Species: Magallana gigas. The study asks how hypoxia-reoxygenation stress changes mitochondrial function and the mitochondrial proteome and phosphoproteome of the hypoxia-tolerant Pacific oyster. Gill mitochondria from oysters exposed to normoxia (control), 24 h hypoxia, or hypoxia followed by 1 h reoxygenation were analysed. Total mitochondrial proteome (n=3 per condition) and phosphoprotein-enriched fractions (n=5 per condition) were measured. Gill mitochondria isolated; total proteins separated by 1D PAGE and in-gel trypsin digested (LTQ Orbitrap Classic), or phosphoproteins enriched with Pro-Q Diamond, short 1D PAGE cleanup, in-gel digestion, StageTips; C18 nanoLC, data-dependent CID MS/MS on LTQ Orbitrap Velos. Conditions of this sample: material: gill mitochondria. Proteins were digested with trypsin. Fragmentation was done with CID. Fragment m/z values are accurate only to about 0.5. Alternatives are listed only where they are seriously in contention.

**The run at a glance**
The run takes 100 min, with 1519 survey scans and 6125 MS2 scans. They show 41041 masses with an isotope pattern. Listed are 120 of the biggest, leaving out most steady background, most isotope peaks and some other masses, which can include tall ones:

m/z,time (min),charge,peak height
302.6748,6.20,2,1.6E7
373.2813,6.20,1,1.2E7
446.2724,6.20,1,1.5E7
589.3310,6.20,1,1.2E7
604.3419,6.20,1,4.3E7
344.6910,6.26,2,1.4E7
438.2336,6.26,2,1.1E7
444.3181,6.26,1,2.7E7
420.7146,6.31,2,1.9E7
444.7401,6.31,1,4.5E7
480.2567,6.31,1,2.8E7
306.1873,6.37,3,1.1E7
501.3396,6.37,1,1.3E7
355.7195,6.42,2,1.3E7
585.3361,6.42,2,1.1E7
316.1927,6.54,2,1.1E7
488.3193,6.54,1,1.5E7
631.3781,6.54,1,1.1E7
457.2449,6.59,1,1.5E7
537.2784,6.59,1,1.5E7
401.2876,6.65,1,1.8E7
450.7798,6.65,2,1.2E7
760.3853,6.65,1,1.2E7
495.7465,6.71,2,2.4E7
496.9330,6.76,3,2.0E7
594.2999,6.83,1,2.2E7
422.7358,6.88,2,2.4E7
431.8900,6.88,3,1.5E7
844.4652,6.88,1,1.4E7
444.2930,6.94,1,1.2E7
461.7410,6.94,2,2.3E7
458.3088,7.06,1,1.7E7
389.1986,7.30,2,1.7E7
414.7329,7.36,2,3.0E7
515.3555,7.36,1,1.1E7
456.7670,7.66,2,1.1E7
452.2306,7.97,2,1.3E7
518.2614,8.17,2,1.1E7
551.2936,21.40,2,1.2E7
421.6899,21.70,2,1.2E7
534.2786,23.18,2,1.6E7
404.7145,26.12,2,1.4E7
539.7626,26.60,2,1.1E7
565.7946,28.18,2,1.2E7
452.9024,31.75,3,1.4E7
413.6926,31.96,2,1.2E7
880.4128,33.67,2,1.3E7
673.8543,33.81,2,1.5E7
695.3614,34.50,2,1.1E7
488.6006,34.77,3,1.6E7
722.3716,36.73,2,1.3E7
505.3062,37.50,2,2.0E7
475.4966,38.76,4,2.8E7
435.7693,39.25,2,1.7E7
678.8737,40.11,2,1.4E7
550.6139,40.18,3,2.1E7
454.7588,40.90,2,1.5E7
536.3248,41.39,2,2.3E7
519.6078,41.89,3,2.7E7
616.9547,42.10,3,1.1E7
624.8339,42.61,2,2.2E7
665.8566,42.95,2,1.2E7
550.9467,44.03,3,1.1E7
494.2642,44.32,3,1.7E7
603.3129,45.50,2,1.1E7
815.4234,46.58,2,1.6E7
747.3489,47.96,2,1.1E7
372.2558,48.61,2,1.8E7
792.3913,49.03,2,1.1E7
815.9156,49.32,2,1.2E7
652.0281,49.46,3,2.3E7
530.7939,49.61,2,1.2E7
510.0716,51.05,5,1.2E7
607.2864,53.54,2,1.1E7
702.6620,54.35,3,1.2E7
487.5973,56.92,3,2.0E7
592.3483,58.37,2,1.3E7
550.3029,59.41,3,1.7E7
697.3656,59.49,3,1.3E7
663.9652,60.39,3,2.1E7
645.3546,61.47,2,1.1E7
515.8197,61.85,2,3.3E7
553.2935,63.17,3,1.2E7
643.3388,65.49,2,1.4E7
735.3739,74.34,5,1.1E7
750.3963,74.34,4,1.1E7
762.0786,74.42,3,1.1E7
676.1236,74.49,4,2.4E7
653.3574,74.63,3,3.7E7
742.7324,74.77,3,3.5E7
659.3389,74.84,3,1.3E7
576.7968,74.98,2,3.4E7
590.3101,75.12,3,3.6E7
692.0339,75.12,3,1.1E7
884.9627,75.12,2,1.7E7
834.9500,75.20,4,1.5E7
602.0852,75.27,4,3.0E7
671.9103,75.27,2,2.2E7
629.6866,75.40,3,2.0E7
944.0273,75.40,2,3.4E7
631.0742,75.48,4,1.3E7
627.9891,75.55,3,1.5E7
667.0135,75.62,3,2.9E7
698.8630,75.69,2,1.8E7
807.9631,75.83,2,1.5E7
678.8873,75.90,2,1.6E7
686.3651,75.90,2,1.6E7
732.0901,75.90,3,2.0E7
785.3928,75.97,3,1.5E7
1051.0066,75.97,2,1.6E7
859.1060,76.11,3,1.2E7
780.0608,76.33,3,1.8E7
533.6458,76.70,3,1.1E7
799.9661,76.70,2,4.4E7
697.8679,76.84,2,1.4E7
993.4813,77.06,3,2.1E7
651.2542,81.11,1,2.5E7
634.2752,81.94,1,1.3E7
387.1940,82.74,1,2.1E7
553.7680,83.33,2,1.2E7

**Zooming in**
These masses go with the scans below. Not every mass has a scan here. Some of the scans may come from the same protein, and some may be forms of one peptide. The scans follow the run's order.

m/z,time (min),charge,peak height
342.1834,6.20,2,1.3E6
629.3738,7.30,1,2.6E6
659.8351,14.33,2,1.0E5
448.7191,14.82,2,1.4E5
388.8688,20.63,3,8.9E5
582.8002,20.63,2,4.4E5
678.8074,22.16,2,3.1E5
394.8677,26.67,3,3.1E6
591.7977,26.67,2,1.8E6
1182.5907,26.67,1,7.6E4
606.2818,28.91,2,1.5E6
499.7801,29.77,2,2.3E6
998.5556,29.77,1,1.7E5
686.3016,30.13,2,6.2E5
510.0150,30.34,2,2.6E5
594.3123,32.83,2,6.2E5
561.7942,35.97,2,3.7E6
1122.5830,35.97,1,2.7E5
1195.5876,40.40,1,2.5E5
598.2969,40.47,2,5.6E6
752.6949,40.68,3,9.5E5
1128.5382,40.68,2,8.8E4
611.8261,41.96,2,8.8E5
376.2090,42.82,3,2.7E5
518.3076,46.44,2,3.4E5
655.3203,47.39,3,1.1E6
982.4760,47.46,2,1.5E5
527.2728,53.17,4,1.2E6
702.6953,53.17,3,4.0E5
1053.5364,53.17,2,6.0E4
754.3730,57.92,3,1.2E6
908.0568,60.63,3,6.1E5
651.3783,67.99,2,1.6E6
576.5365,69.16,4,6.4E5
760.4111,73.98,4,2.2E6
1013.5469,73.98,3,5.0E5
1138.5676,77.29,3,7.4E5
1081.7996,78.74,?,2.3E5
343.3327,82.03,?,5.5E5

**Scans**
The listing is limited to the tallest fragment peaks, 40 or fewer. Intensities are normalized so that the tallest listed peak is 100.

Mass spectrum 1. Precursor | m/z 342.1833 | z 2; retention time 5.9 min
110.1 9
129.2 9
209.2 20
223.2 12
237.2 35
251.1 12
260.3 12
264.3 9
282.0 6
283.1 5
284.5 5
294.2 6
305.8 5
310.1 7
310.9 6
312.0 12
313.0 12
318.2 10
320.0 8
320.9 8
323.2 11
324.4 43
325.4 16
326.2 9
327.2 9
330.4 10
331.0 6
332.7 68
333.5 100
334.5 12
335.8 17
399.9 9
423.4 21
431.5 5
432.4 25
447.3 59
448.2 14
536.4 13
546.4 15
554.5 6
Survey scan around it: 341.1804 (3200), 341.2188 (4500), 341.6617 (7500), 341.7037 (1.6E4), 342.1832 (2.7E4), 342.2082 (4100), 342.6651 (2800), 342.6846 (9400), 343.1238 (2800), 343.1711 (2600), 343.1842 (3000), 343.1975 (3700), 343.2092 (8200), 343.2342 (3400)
Leading candidate: none found

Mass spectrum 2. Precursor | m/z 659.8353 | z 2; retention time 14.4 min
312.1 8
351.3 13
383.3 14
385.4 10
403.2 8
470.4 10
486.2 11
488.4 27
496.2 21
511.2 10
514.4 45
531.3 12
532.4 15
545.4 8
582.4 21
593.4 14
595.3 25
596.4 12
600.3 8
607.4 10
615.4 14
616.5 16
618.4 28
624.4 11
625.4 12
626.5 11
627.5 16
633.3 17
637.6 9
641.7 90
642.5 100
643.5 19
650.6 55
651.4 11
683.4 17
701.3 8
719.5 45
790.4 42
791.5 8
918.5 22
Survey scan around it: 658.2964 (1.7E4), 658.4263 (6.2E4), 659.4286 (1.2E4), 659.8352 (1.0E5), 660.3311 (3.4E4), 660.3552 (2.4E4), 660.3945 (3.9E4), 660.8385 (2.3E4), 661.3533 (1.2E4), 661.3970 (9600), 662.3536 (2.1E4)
Leading candidate: ESLAQATSQQQK
Confidence in the match: confident, 99%
Protein: Cilia- and flagella-associated protein 58 central coiled coil domain-containing protein (CGI_10006312, K1P964, Magallana gigas)
Fragment assignments:
y3 403.2
y4 531.3
y5 618.4
y6 719.5
y7 790.4
y8 918.5
y11(2+) 595.3
b7 701.3
b3-H2O 312.1
b4-H2O 383.3
b5-H2O 511.2
b6-H2O 582.4
b7-H2O 683.4
precursor-H2O(2+) 650.6
y7 iso1 791.5

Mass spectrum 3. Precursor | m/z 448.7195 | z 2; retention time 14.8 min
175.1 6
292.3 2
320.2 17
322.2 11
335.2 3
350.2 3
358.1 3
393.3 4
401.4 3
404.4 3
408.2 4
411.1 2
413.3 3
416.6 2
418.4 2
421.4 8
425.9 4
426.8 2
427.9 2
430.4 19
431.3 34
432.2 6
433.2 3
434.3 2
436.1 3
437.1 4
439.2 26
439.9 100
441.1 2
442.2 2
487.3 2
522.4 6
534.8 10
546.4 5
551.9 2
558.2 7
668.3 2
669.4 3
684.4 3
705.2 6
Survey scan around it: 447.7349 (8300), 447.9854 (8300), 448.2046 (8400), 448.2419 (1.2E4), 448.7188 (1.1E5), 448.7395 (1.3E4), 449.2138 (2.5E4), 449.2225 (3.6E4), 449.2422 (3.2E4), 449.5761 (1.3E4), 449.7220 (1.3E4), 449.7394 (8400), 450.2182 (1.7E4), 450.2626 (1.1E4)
Leading candidate: QVM[+15.9949]EAFR
Confidence in the match: confident, 99%
Protein: Succinate--CoA ligase [ADP-forming] subunit beta, mitochondrial (CGI_10016417, K1QCQ5, Magallana gigas)
Fragment assignments:
y1 175.1
y2 322.2
y3 393.3
y5 669.4
b3-NH3 358.1
b4-NH3 487.3
b5-NH3 558.2
precursor-H2O(2+) 439.9

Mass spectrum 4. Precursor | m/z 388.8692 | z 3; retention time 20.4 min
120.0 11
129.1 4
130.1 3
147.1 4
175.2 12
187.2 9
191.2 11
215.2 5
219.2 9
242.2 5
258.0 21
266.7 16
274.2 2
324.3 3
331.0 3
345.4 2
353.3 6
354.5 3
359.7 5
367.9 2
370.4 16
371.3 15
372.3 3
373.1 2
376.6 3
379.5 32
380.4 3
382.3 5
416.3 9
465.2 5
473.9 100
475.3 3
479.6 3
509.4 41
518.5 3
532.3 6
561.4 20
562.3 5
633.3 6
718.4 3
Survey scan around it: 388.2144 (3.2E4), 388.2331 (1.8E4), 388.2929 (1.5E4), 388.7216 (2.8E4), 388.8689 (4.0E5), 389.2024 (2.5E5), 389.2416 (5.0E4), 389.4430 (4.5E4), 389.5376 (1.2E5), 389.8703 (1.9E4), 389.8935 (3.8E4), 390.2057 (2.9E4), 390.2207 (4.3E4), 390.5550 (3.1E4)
Leading candidate: FADIADQKEK
Confidence in the match: confident, 99%
Protein: Insulin-degrading enzyme (A0A8W8IQI0, Magallana gigas)
Fragment assignments:
y1 147.1
y4 532.3
y4(2+) 266.7
y5(2+) 324.3
y6 718.4
y6(2+) 359.7
y7(2+) 416.3
y8(2+) 473.9
y9(2+) 509.4
b2 219.2
b6 633.3
y1-H2O 129.1
a2 191.2
immonium F 120.0

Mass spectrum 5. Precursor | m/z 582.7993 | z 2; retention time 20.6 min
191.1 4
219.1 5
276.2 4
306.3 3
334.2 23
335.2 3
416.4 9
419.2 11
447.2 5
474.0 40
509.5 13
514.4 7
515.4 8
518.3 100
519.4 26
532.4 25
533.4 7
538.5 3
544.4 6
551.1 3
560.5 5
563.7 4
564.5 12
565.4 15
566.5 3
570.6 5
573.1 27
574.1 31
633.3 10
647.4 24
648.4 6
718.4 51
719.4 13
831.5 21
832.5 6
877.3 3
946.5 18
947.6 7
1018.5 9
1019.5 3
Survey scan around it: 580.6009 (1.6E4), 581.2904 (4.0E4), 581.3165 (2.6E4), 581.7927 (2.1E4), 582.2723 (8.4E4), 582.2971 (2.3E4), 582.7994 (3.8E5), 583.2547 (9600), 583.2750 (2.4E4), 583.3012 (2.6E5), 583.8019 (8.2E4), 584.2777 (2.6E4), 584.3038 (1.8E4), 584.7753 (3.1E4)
Same neutral mass as scan 4, at another charge and at about the same time. The peaks in common include that scan's b2, b6, y4, y6, y7(2+), y8(2+) and y9(2+).
Leading candidate: FADIADQKEK
Confidence in the match: confident, 99%
Protein: Insulin-degrading enzyme (A0A8W8IQI0, Magallana gigas)
Fragment assignments:
y2 276.2
y4 532.4
y5 647.4
y6 718.4
y7 831.5
y7(2+) 416.4
y8 946.5
y8(2+) 474.0
y9(2+) 509.5
b2 219.1
b3 334.2
b4 447.2
b5 518.3
b6 633.3
b9 1018.5
y4-H2O 514.4
y4-NH3 515.4
a2 191.1
a3 306.3
a4 419.2
precursor-H2O(2+) 574.1
b5 iso1 519.4
y4 iso1 533.4
y5 iso1 648.4
y6 iso1 719.4
y7 iso1 832.5
y8 iso1 947.6
b9 iso1 1019.5

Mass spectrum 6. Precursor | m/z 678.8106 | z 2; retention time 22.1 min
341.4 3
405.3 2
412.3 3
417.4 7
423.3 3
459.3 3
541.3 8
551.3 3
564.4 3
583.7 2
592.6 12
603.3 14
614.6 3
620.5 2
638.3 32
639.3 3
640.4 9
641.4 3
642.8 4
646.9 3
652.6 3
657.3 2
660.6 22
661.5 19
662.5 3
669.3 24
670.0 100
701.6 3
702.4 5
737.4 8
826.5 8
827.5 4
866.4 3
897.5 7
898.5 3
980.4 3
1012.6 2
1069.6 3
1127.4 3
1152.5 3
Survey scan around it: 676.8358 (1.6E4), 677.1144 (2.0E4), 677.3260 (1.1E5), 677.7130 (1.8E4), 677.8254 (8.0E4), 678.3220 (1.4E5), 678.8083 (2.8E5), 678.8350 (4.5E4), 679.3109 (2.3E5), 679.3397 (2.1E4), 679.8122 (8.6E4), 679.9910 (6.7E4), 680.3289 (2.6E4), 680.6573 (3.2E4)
Leading candidate: QTFNEVSQEM[+15.9949]K
Confidence in the match: confident, 99%
Protein: Thioredoxin domain-containing protein (A0A8W8NDY3, Magallana gigas)
Fragment assignments:
y3 423.3
y4 551.3
y5 638.3
y6 737.4
y7 866.4
y8 980.4
y9(2+) 564.4
b5-NH3 603.3
b6-NH3 702.4
precursor-H2O(2+) 670.0
y5 iso1 639.3

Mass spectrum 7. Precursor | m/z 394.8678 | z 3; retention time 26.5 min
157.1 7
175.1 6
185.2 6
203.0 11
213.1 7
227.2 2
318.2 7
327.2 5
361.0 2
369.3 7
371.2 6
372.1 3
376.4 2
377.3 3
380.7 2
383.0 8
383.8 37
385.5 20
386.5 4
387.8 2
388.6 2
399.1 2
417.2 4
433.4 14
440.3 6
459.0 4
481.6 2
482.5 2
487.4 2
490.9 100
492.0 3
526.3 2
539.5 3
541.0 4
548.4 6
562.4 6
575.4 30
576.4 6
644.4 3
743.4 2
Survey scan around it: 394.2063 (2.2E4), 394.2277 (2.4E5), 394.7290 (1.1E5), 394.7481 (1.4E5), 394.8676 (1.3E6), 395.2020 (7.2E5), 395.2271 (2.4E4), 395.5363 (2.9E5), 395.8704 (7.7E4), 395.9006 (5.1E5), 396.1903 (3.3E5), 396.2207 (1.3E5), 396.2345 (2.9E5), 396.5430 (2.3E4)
Leading candidate: SDDVINVAGHR
Confidence in the match: confident, 99%
Protein: Acyl-CoA synthetase short-chain family member 3, mitochondrial (A0A8W8N0W1, Magallana gigas)
Fragment assignments:
y3 369.3
y4 440.3
y6(2+) 327.2
y7(2+) 383.8
y8(2+) 433.4
y9(2+) 490.9
y10(2+) 548.4
b2 203.0
b3 318.2
b4 417.2
b6 644.4
b7 743.4

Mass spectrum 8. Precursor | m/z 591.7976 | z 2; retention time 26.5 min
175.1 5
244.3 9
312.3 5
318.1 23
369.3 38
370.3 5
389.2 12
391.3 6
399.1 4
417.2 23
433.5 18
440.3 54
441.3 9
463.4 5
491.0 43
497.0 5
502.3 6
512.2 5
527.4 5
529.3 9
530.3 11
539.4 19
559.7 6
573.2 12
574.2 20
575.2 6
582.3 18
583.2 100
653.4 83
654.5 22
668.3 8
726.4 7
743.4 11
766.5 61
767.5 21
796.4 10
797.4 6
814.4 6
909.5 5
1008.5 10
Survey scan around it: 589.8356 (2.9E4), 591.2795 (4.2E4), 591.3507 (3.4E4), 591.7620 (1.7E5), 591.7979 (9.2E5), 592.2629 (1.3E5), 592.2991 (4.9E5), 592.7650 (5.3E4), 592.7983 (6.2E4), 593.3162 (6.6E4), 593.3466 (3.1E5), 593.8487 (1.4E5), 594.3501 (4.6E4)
Same neutral mass as scan 7, in a different charge state and at about the same time. Recurring here: that scan's b3, b4, b7, y3, y4, y8(2+) and y9(2+).
Leading candidate: SDDVINVAGHR
Confidence in the match: confident, 99%
Protein: Acyl-CoA synthetase short-chain family member 3, mitochondrial (A0A8W8N0W1, Magallana gigas)
Fragment assignments:
y2 312.3
y3 369.3
y4 440.3
y5 539.4
y6 653.4
y7 766.5
y8(2+) 433.5
y9(2+) 491.0
b3 318.1
b4 417.2
b5 530.3
b7 743.4
b8 814.4
b10 1008.5
b4-H2O 399.1
b5-H2O 512.2
b7-NH3 726.4
b8-H2O 796.4
a4 389.2
a5 502.3
precursor-H2O(2+) 583.2
y3 iso1 370.3
y4 iso1 441.3
y6 iso1 654.5
y7 iso1 767.5

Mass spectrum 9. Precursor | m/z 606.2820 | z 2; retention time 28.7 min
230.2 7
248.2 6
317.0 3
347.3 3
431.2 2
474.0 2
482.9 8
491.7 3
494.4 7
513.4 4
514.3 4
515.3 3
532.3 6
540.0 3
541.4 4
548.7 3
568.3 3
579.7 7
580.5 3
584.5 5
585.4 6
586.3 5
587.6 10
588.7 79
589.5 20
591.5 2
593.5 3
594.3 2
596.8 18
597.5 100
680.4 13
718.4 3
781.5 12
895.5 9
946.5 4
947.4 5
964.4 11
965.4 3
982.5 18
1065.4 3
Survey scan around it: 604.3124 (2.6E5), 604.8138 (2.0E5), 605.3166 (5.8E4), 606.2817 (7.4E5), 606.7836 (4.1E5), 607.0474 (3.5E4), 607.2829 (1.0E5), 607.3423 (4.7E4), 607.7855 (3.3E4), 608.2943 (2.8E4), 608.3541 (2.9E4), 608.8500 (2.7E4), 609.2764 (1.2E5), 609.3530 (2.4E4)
Leading candidate: DNSNTADFVTK
Confidence in the match: confident, 99%
Protein: Myosin-Id (A0A8W8MGZ1, Magallana gigas)
Fragment assignments:
y2 248.2
y3 347.3
y4 494.4
y6 680.4
y7 781.5
y8 895.5
y9 982.5
y10(2+) 548.7
b3 317.0
b4 431.2
b5 532.3
b7 718.4
b9 964.4
b10 1065.4
y5-H2O 591.5
y9-H2O(2+) 482.9
b5-H2O 514.3
b9-H2O 946.5
b9-NH3 947.4
precursor-H2O(2+) 597.5

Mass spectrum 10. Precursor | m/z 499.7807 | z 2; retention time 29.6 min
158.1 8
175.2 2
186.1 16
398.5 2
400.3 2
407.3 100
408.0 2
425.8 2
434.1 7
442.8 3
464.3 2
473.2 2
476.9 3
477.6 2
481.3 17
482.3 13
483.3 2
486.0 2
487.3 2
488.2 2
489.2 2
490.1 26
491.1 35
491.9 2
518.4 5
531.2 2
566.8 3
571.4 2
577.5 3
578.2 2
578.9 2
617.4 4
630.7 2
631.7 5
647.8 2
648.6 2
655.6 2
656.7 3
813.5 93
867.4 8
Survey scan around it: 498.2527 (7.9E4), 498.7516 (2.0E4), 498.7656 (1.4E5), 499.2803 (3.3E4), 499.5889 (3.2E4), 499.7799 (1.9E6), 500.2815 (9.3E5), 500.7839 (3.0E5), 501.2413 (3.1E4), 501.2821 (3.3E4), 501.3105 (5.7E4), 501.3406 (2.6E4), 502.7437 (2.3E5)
Leading candidate: NAPVVKEEL
Confidence in the match: confident, 99%
Protein: Thioredoxin domain-containing protein (A0A8W8NDY3, Magallana gigas)
Fragment assignments:
y4 518.4
y5 617.4
y7 813.5
y7(2+) 407.3
y8(2+) 442.8
b2 186.1
b5 481.3
b8 867.4
a2 158.1
precursor-H2O(2+) 491.1

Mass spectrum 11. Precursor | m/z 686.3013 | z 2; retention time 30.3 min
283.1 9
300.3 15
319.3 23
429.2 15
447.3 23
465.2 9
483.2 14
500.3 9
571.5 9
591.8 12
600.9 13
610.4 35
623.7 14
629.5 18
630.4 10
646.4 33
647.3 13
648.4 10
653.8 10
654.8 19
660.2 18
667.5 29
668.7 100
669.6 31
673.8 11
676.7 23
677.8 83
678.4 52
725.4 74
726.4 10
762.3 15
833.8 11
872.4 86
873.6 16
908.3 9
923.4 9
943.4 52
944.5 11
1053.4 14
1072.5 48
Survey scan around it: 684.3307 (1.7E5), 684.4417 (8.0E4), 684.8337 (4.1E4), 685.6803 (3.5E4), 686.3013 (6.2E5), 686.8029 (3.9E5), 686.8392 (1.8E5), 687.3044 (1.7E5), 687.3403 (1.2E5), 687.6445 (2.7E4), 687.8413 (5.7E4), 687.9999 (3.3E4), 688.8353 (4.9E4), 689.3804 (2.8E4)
Leading candidate: NGQEAFDYQSGR
Confidence in the match: confident, 99%
Protein: Thioredoxin domain-containing protein (A0A8W8NDY3, Magallana gigas)
Fragment assignments:
y3 319.3
y4 447.3
y5 610.4
y6 725.4
y7 872.4
y8 943.4
y9 1072.5
y10(2+) 600.9
y11(2+) 629.5
b3 300.3
b4 429.2
b5 500.3
b7 762.3
b9 1053.4
b3-NH3 283.1
b5-NH3 483.2
b8-NH3 908.3
precursor-H2O(2+) 677.8
y6 iso1 726.4
y7 iso1 873.6
y8 iso1 944.5

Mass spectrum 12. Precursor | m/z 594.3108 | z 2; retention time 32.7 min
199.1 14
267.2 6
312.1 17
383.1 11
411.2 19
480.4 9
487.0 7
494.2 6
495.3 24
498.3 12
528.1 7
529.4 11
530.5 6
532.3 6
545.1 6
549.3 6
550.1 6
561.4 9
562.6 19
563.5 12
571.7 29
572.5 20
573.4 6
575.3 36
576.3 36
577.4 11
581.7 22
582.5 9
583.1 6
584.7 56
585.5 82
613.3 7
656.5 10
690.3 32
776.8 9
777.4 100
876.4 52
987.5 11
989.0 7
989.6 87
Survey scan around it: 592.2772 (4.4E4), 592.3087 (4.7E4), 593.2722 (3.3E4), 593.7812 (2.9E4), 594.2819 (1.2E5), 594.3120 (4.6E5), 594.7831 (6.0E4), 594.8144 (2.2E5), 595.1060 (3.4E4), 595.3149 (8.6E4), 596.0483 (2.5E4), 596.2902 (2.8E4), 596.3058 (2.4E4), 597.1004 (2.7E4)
Leading candidate: VVLVSDPDTDK
Confidence in the match: confident, 99%
Protein: Insulin-degrading enzyme (A0A8W8IQI0, Magallana gigas)
Fragment assignments:
y5 575.3
y6 690.3
y7 777.4
y8 876.4
y9 989.6
y9(2+) 495.3
y10(2+) 545.1
b2 199.1
b3 312.1
b4 411.2
b5 498.3
b6 613.3
b5-H2O 480.4
a4 383.1
precursor-H2O(2+) 585.5

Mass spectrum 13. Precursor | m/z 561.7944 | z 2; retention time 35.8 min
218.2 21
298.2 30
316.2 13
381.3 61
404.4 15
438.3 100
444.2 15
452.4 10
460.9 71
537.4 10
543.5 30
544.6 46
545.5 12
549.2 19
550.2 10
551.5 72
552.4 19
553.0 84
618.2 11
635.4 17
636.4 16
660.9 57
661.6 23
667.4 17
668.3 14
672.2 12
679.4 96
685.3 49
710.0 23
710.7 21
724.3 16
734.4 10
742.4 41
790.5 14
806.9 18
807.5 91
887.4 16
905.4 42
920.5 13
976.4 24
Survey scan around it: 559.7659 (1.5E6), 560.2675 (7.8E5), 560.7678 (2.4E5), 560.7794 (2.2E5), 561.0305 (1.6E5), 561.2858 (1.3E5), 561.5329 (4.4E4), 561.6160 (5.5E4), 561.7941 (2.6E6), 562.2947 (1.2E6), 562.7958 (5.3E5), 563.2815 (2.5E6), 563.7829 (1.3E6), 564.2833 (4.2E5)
Leading candidate: DSLQQIGYAK
Confidence in the match: confident, 99%
Protein: Acyl-CoA synthetase short-chain family member 3, mitochondrial (A0A8W8N0W1, Magallana gigas)
Fragment assignments:
y2 218.2
y3 381.3
y4 438.3
y5 551.5
y6 679.4
y7 807.5
y7(2+) 404.4
y8 920.5
y8(2+) 460.9
b3 316.2
b4 444.2
b6 685.3
b7 742.4
b8 905.4
b9 976.4
y7-NH3 790.5
b3-H2O 298.2
b6-H2O 667.4
b7-H2O 724.3
b8-H2O 887.4
precursor-H2O(2+) 553.0
y5 iso1 552.4

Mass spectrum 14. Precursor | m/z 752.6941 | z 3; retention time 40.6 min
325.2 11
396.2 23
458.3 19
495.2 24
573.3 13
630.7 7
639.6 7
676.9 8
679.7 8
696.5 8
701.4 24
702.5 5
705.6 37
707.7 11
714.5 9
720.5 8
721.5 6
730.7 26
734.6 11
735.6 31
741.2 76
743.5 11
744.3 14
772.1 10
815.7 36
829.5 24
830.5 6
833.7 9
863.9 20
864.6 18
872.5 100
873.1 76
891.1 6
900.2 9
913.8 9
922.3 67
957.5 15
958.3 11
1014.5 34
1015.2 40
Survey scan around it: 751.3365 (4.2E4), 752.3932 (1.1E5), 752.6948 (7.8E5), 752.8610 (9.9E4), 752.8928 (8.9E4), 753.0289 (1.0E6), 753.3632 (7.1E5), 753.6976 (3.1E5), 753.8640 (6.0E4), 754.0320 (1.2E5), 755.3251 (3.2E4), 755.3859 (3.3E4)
Leading candidate: EVNAVNSENDKNLQQDPWR
Confidence in the match: confident, 99%
Protein: Insulin-degrading enzyme (A0A8W8IQI0, Magallana gigas)
Fragment assignments:
y3 458.3
y4 573.3
y5 701.4
y6 829.5
y11(2+) 707.7
y12(2+) 772.1
y13(2+) 815.7
y14(2+) 872.5
y15(2+) 922.3
y17(2+) 1014.5
y17(3+) 676.9
b16(2+) 900.2
b3-H2O 325.2
b7-H2O 696.5
b13-H2O(2+) 705.6
b15-H2O(2+) 833.7
b16-H2O(2+) 891.1
b7 or b13(2+) 714.5
b9 or y16(2+) 957.5
y5 iso1 702.5
y6 iso1 830.5

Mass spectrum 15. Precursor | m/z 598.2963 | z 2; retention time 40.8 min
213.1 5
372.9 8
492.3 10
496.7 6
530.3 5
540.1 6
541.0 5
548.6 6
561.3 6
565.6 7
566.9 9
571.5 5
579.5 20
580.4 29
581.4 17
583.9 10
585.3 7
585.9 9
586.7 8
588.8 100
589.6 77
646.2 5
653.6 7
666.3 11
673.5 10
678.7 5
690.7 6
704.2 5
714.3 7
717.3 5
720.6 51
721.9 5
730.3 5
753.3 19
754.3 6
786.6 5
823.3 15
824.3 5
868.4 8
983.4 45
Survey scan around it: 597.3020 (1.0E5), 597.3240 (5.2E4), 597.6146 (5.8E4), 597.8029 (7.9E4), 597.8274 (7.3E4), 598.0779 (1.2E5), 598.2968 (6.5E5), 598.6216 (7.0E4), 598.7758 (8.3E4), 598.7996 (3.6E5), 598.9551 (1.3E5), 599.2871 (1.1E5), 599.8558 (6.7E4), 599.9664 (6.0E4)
Leading candidate: VLDDSSSPFTK
Confidence in the match: confident, 99%
Protein: Acyl-CoA synthetase short-chain family member 3, mitochondrial (A0A8W8N0W1, Magallana gigas)
Fragment assignments:
y4 492.3
y5 579.5
y6 666.3
y7 753.3
y8 868.4
y9 983.4
b2 213.1
b5 530.3
b7 704.2
y5-H2O 561.3
precursor-H2O(2+) 588.8
y7 iso1 754.3

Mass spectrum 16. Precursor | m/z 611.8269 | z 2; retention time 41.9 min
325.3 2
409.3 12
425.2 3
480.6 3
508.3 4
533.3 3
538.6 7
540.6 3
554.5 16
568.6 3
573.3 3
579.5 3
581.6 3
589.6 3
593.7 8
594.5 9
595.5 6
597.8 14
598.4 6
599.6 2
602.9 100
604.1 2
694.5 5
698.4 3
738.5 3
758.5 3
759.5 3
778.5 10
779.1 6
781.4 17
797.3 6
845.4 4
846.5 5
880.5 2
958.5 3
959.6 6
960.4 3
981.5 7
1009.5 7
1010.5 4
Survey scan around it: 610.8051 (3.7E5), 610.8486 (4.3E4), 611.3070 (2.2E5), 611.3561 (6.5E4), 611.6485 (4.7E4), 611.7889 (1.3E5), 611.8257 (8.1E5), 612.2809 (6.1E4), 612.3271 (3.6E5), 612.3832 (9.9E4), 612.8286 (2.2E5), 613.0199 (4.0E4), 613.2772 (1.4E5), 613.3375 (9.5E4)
Leading candidate: QLTVSDAVYAR
Confidence in the match: confident, 99%
Protein: Myosin-Id (A0A8W8MGZ1, Magallana gigas)
Fragment assignments:
y3 409.3
y4 508.3
y5 579.5
y6 694.5
y7 781.4
y8 880.5
y9 981.5
b3-H2O 325.3
b7-NH3 698.4
b9-H2O 959.6
precursor-H2O(2+) 602.9

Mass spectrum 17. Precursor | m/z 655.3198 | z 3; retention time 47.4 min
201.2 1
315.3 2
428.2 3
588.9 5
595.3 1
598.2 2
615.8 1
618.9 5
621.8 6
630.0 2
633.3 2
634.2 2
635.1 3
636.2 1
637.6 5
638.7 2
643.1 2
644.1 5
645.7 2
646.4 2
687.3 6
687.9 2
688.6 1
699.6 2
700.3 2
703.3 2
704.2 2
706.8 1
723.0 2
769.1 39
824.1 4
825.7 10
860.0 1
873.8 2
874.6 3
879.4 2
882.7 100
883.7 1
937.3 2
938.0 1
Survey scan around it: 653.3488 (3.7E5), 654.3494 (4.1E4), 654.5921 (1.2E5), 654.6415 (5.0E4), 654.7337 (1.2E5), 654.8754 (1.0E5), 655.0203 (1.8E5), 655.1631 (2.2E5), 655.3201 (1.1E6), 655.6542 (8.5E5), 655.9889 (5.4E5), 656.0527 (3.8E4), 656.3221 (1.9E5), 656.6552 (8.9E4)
Leading candidate: TVNIYDQTYVDEYKGR
Confidence in the match: fairly confident, 90%
Protein: Myosin-Id (A0A8W8MGZ1, Magallana gigas)
Fragment assignments:
y10(2+) 630.0
y11(2+) 687.3
y12(2+) 769.1
y13(2+) 825.7
y14(2+) 882.7
y14(3+) 588.9
b4 428.2

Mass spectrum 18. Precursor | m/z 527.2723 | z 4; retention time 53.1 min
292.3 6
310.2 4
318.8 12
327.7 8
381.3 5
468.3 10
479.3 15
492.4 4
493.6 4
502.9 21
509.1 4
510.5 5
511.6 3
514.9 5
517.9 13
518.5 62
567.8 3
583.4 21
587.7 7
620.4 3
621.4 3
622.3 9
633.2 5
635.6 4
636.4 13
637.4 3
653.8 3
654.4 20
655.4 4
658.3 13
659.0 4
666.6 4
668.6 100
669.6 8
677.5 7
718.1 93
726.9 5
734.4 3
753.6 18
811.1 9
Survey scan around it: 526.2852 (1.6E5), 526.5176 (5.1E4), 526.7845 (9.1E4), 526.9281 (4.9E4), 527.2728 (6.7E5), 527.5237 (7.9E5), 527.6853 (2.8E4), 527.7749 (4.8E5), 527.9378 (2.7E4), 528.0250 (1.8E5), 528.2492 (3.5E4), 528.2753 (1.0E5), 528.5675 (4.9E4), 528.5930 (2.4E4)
Leading candidate: EIYERPPHIFAVADSAYK
Confidence in the match: confident, 99%
Protein: Myosin-Id (A0A8W8MGZ1, Magallana gigas)
Fragment assignments:
y2 310.2
y3 381.3
y4 468.3
y5 583.4
y6 654.4
y6(2+) 327.7
y16(3+) 622.3
b11(2+) 677.5
b12(2+) 726.9
y6-H2O 636.4
b11-H2O(2+) 668.6
b12-H2O(2+) 718.1
b14-H2O(2+) 811.1
b13-H2O(2+) or y7 753.6
y6 iso1 655.4

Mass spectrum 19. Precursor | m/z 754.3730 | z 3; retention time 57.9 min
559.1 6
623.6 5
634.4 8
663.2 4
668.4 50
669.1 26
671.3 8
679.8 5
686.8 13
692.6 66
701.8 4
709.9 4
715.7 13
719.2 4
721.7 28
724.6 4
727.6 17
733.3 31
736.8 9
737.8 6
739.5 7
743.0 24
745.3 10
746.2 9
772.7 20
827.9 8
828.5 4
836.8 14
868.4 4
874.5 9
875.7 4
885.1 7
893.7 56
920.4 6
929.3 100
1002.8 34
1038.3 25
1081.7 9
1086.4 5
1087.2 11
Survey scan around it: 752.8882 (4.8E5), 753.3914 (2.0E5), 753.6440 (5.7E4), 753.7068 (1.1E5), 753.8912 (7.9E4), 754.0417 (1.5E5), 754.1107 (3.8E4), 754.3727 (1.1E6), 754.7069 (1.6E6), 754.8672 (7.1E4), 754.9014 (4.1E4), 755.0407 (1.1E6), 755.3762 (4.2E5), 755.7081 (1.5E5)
Leading candidate: VSAM[+15.9949]ANQNALETFEHNSIIR
Confidence in the match: confident, 99%
Protein: Insulin-degrading enzyme (A0A8W8IQI0, Magallana gigas)
Fragment assignments:
y6 739.5
y7 868.4
y11(2+) 679.8
y13(2+) 772.7
y14(2+) 836.8
y15(2+) 893.7
y16(2+) 929.3
y17(2+) 1002.8
y18(2+) 1038.3
y18(3+) 692.6
y19(2+) 1081.7
y19(3+) 721.7

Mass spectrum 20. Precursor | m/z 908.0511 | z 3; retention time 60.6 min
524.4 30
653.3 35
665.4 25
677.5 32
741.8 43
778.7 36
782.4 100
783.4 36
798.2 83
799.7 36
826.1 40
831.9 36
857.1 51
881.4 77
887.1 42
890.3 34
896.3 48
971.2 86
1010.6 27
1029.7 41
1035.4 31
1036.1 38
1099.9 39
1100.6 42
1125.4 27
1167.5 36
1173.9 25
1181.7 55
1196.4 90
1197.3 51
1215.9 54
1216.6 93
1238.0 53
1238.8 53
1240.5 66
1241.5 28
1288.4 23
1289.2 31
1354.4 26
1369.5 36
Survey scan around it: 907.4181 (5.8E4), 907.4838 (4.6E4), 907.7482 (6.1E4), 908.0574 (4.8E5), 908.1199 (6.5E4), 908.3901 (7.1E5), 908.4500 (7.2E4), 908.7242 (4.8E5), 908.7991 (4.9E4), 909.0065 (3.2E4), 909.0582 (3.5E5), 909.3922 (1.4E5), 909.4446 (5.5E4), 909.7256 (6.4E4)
Leading candidate: KYPM[+15.9949]EPM[+15.9949]EEWEDDEVEEYITK
Confidence in the match: confident, 99%
Protein: Protein disulfide-isomerase (CGI_10019057, K1QCC9, Magallana gigas)
Fragment assignments:
y4 524.4
y5 653.3
y6 782.4
y7 881.4
y8 1010.6
y9 1125.4
y10 1240.5
y11 1369.5
y12(2+) 778.7
y16(2+) 1029.7
y18(2+) 1167.5
y19(2+) 1215.9
b5 665.4
b10(2+) 677.5
b11(2+) 741.8
b12(2+) 799.7
b13(2+) 857.1
b15(2+) 971.2
b16(2+) 1035.4
b17(2+) 1099.9
b18(2+) 1181.7
b19(2+) 1238.0
b20(2+) or y20-H2O(2+) 1288.4
y6 iso1 783.4
y10 iso1 1241.5

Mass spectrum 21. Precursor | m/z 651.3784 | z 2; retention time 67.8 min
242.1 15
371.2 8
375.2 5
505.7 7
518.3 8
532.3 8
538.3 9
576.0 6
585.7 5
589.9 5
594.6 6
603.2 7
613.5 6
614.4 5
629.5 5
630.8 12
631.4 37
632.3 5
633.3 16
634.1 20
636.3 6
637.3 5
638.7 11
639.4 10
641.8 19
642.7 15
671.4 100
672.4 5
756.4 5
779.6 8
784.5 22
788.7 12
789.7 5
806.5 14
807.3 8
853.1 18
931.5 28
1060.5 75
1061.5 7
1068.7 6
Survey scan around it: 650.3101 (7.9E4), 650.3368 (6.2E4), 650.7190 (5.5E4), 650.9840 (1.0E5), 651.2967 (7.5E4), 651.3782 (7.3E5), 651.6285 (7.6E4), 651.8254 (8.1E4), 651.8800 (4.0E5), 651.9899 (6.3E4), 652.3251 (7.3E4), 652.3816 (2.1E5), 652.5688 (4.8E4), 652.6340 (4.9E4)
Leading candidate: LQEFIPNLLSK
Confidence in the match: confident, 99%
Protein: a variant or close relative of Insulin-degrading enzyme (A0A8W8IQI0, Magallana gigas)
Fragment assignments:
y6 671.4
y7 784.5
y8 931.5
y9 1060.5
b2 242.1
b3 371.2
b4 518.3
b5 631.4
b9 1068.7
b5-H2O 613.5
b5 iso1 632.3
y6 iso1 672.4
y9 iso1 1061.5

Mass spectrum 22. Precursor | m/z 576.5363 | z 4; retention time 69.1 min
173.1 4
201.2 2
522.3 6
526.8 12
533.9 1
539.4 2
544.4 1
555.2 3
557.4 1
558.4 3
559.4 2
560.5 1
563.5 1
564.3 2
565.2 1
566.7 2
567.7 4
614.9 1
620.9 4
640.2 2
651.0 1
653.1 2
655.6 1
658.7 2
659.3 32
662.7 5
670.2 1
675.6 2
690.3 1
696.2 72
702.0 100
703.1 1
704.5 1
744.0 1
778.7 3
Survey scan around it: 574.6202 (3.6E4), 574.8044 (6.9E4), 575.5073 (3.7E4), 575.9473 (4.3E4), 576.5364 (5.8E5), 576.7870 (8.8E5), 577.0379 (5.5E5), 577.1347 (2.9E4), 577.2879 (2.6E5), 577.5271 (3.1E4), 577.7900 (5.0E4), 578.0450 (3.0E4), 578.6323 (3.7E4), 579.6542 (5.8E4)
Leading candidate: SLQDEDEDAFKKQFSQFIK
Confidence in the match: fairly confident, 90%
Protein: Large ribosomal subunit protein uL18 (CGI_10027192, K1RPF7, Magallana gigas)
Fragment assignments:
y15(3+) 620.9
y16(3+) 659.3
y17(3+) 702.0
b2 201.2
b5-H2O 555.2
a2 173.1

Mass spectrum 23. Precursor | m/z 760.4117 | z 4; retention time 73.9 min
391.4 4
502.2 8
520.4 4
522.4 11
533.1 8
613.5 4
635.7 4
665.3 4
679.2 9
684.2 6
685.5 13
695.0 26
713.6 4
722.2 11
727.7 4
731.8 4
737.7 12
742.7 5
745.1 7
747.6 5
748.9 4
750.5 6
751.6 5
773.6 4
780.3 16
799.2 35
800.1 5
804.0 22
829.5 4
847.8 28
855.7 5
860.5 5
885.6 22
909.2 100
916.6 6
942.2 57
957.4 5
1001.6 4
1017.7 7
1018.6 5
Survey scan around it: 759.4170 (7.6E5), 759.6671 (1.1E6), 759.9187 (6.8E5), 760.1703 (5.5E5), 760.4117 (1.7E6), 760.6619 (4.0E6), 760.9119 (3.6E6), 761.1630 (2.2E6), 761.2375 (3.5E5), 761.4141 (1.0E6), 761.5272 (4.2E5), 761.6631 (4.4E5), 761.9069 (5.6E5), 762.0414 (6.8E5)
Leading candidate: NTVALMAAGQPFKIPVTIEDASVYPHIR
Confidence in the match: confident, 99%
Protein: Acyl-CoA synthetase short-chain family member 3, mitochondrial (A0A8W8N0W1, Magallana gigas)
Fragment assignments:
y4 522.4
y5 685.5
y14(2+) 799.2
y14(3+) 533.1
y15(2+) 855.7
y18(3+) 695.0
y19(3+) 737.7
y21(3+) 780.3
y22(3+) 804.0
y23(3+) 847.8
y24(3+) 885.6
y25(3+) 909.2
b9 829.5
b10 957.4
b14(2+) 722.2
y26(3+) or y8 942.2

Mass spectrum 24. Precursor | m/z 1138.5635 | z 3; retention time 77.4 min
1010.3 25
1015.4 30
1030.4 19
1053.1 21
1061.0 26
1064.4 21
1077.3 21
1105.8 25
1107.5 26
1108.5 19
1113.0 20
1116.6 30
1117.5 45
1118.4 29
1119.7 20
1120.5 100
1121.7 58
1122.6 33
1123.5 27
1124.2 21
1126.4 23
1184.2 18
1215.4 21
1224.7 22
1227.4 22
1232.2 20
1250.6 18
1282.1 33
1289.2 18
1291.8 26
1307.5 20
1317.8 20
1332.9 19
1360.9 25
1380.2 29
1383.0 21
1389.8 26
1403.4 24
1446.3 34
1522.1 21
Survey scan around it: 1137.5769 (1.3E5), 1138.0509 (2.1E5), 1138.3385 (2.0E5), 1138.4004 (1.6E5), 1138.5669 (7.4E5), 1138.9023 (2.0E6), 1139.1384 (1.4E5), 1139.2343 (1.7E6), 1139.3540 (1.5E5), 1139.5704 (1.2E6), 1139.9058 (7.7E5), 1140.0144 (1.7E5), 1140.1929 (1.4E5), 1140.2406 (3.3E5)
Leading candidate: [+42.0106]-AGSIHEGPEFGVGDFVLLHDLTLDAFMENLK
Confidence in the match: tentative, 60%
Protein: Myosin-Id (A0A8W8MGZ1, Magallana gigas), if the peptide is right
Fragment assignments:
y17(2+) 1010.3
y24(2+) 1360.9
b21(2+) 1117.5
b24(2+) 1282.1

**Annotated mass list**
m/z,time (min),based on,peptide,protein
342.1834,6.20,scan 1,unknown,-
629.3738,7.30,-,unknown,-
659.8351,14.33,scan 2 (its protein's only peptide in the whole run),ESLAQATSQQQK,Cilia- and flagella-associated protein 58 central coiled coil domain-containing protein (K1P964) (rests on one peptide)
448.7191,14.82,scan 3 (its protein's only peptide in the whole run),QVM[+15.9949]EAFR,"Succinate--CoA ligase [ADP-forming] subunit beta, mitochondrial (K1QCQ5) (rests on one peptide)"
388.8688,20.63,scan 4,FADIADQKEK,Insulin-degrading enzyme (A0A8W8IQI0)
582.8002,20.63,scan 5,FADIADQKEK,Insulin-degrading enzyme (A0A8W8IQI0)
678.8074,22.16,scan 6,QTFNEVSQEM[+15.9949]K,Thioredoxin domain-containing protein (A0A8W8NDY3)
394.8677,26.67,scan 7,SDDVINVAGHR,"Acyl-CoA synthetase short-chain family member 3, mitochondrial (A0A8W8N0W1)"
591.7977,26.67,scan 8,SDDVINVAGHR,"Acyl-CoA synthetase short-chain family member 3, mitochondrial (A0A8W8N0W1)"
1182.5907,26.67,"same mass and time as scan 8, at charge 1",SDDVINVAGHR,"Acyl-CoA synthetase short-chain family member 3, mitochondrial (A0A8W8N0W1)"
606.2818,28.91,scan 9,DNSNTADFVTK,Myosin-Id (A0A8W8MGZ1)
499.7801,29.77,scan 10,NAPVVKEEL,Thioredoxin domain-containing protein (A0A8W8NDY3)
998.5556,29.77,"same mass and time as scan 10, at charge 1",NAPVVKEEL,Thioredoxin domain-containing protein (A0A8W8NDY3)
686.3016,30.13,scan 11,NGQEAFDYQSGR,Thioredoxin domain-containing protein (A0A8W8NDY3)
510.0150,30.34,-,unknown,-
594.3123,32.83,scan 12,VVLVSDPDTDK,Insulin-degrading enzyme (A0A8W8IQI0)
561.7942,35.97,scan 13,DSLQQIGYAK,"Acyl-CoA synthetase short-chain family member 3, mitochondrial (A0A8W8N0W1)"
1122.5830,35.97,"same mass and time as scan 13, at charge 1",DSLQQIGYAK,"Acyl-CoA synthetase short-chain family member 3, mitochondrial (A0A8W8N0W1)"
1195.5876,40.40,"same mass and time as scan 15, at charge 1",VLDDSSSPFTK,"Acyl-CoA synthetase short-chain family member 3, mitochondrial (A0A8W8N0W1)"
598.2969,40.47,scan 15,VLDDSSSPFTK,"Acyl-CoA synthetase short-chain family member 3, mitochondrial (A0A8W8N0W1)"
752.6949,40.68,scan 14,EVNAVNSENDKNLQQDPWR,Insulin-degrading enzyme (A0A8W8IQI0)
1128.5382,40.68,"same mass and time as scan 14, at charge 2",EVNAVNSENDKNLQQDPWR,Insulin-degrading enzyme (A0A8W8IQI0)
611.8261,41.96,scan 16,QLTVSDAVYAR,Myosin-Id (A0A8W8MGZ1)
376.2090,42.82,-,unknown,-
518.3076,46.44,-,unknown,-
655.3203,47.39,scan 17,TVNIYDQTYVDEYKGR,Myosin-Id (A0A8W8MGZ1)
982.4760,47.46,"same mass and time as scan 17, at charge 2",TVNIYDQTYVDEYKGR,Myosin-Id (A0A8W8MGZ1)
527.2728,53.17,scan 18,EIYERPPHIFAVADSAYK,Myosin-Id (A0A8W8MGZ1)
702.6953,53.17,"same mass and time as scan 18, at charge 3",EIYERPPHIFAVADSAYK,Myosin-Id (A0A8W8MGZ1)
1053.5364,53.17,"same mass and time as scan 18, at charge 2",EIYERPPHIFAVADSAYK,Myosin-Id (A0A8W8MGZ1)
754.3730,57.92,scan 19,VSAM[+15.9949]ANQNALETFEHNSIIR,Insulin-degrading enzyme (A0A8W8IQI0)
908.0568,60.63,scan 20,KYPM[+15.9949]EPM[+15.9949]EEWEDDEVEEYITK,Protein disulfide-isomerase (K1QCC9)
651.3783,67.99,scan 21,LQEFIPNLLSK,a variant or close relative of Insulin-degrading enzyme (A0A8W8IQI0)
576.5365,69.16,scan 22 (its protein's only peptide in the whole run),SLQDEDEDAFKKQFSQFIK,Large ribosomal subunit protein uL18 (K1RPF7) (rests on one peptide)
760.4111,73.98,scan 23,NTVALMAAGQPFKIPVTIEDASVYPHIR,"Acyl-CoA synthetase short-chain family member 3, mitochondrial (A0A8W8N0W1)"
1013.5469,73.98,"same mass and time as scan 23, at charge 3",NTVALMAAGQPFKIPVTIEDASVYPHIR,"Acyl-CoA synthetase short-chain family member 3, mitochondrial (A0A8W8N0W1)"
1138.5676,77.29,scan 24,[+42.0106]-AGSIHEGPEFGVGDFVLLHDLTLDAFMENLK (uncertain),"Myosin-Id (A0A8W8MGZ1), if the peptide is right"
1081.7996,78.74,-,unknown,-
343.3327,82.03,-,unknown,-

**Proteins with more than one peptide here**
- Scans 4, 5, 12, 14, 19 and 21: 5 peptides of Insulin-degrading enzyme (A0A8W8IQI0, Magallana gigas) or of its close relatives.
- Scans 6, 10 and 11: 3 peptides of Thioredoxin domain-containing protein (A0A8W8NDY3, Magallana gigas). These scans cover residues 60-70, 601-612 and 747-755 of its 755 residues.
- Scans 7, 8, 13, 15 and 23: 4 peptides of Acyl-CoA synthetase short-chain family member 3, mitochondrial (A0A8W8N0W1, Magallana gigas). These scans cover residues 76-86, 539-549 and 637-674 of its 679 residues.
- Scans 9, 16, 17 and 18: 4 peptides of Myosin-Id (A0A8W8MGZ1, Magallana gigas). These scans cover residues 56-89, 341-351 and 843-853 of its 1014 residues. Scan 24 may belong here too.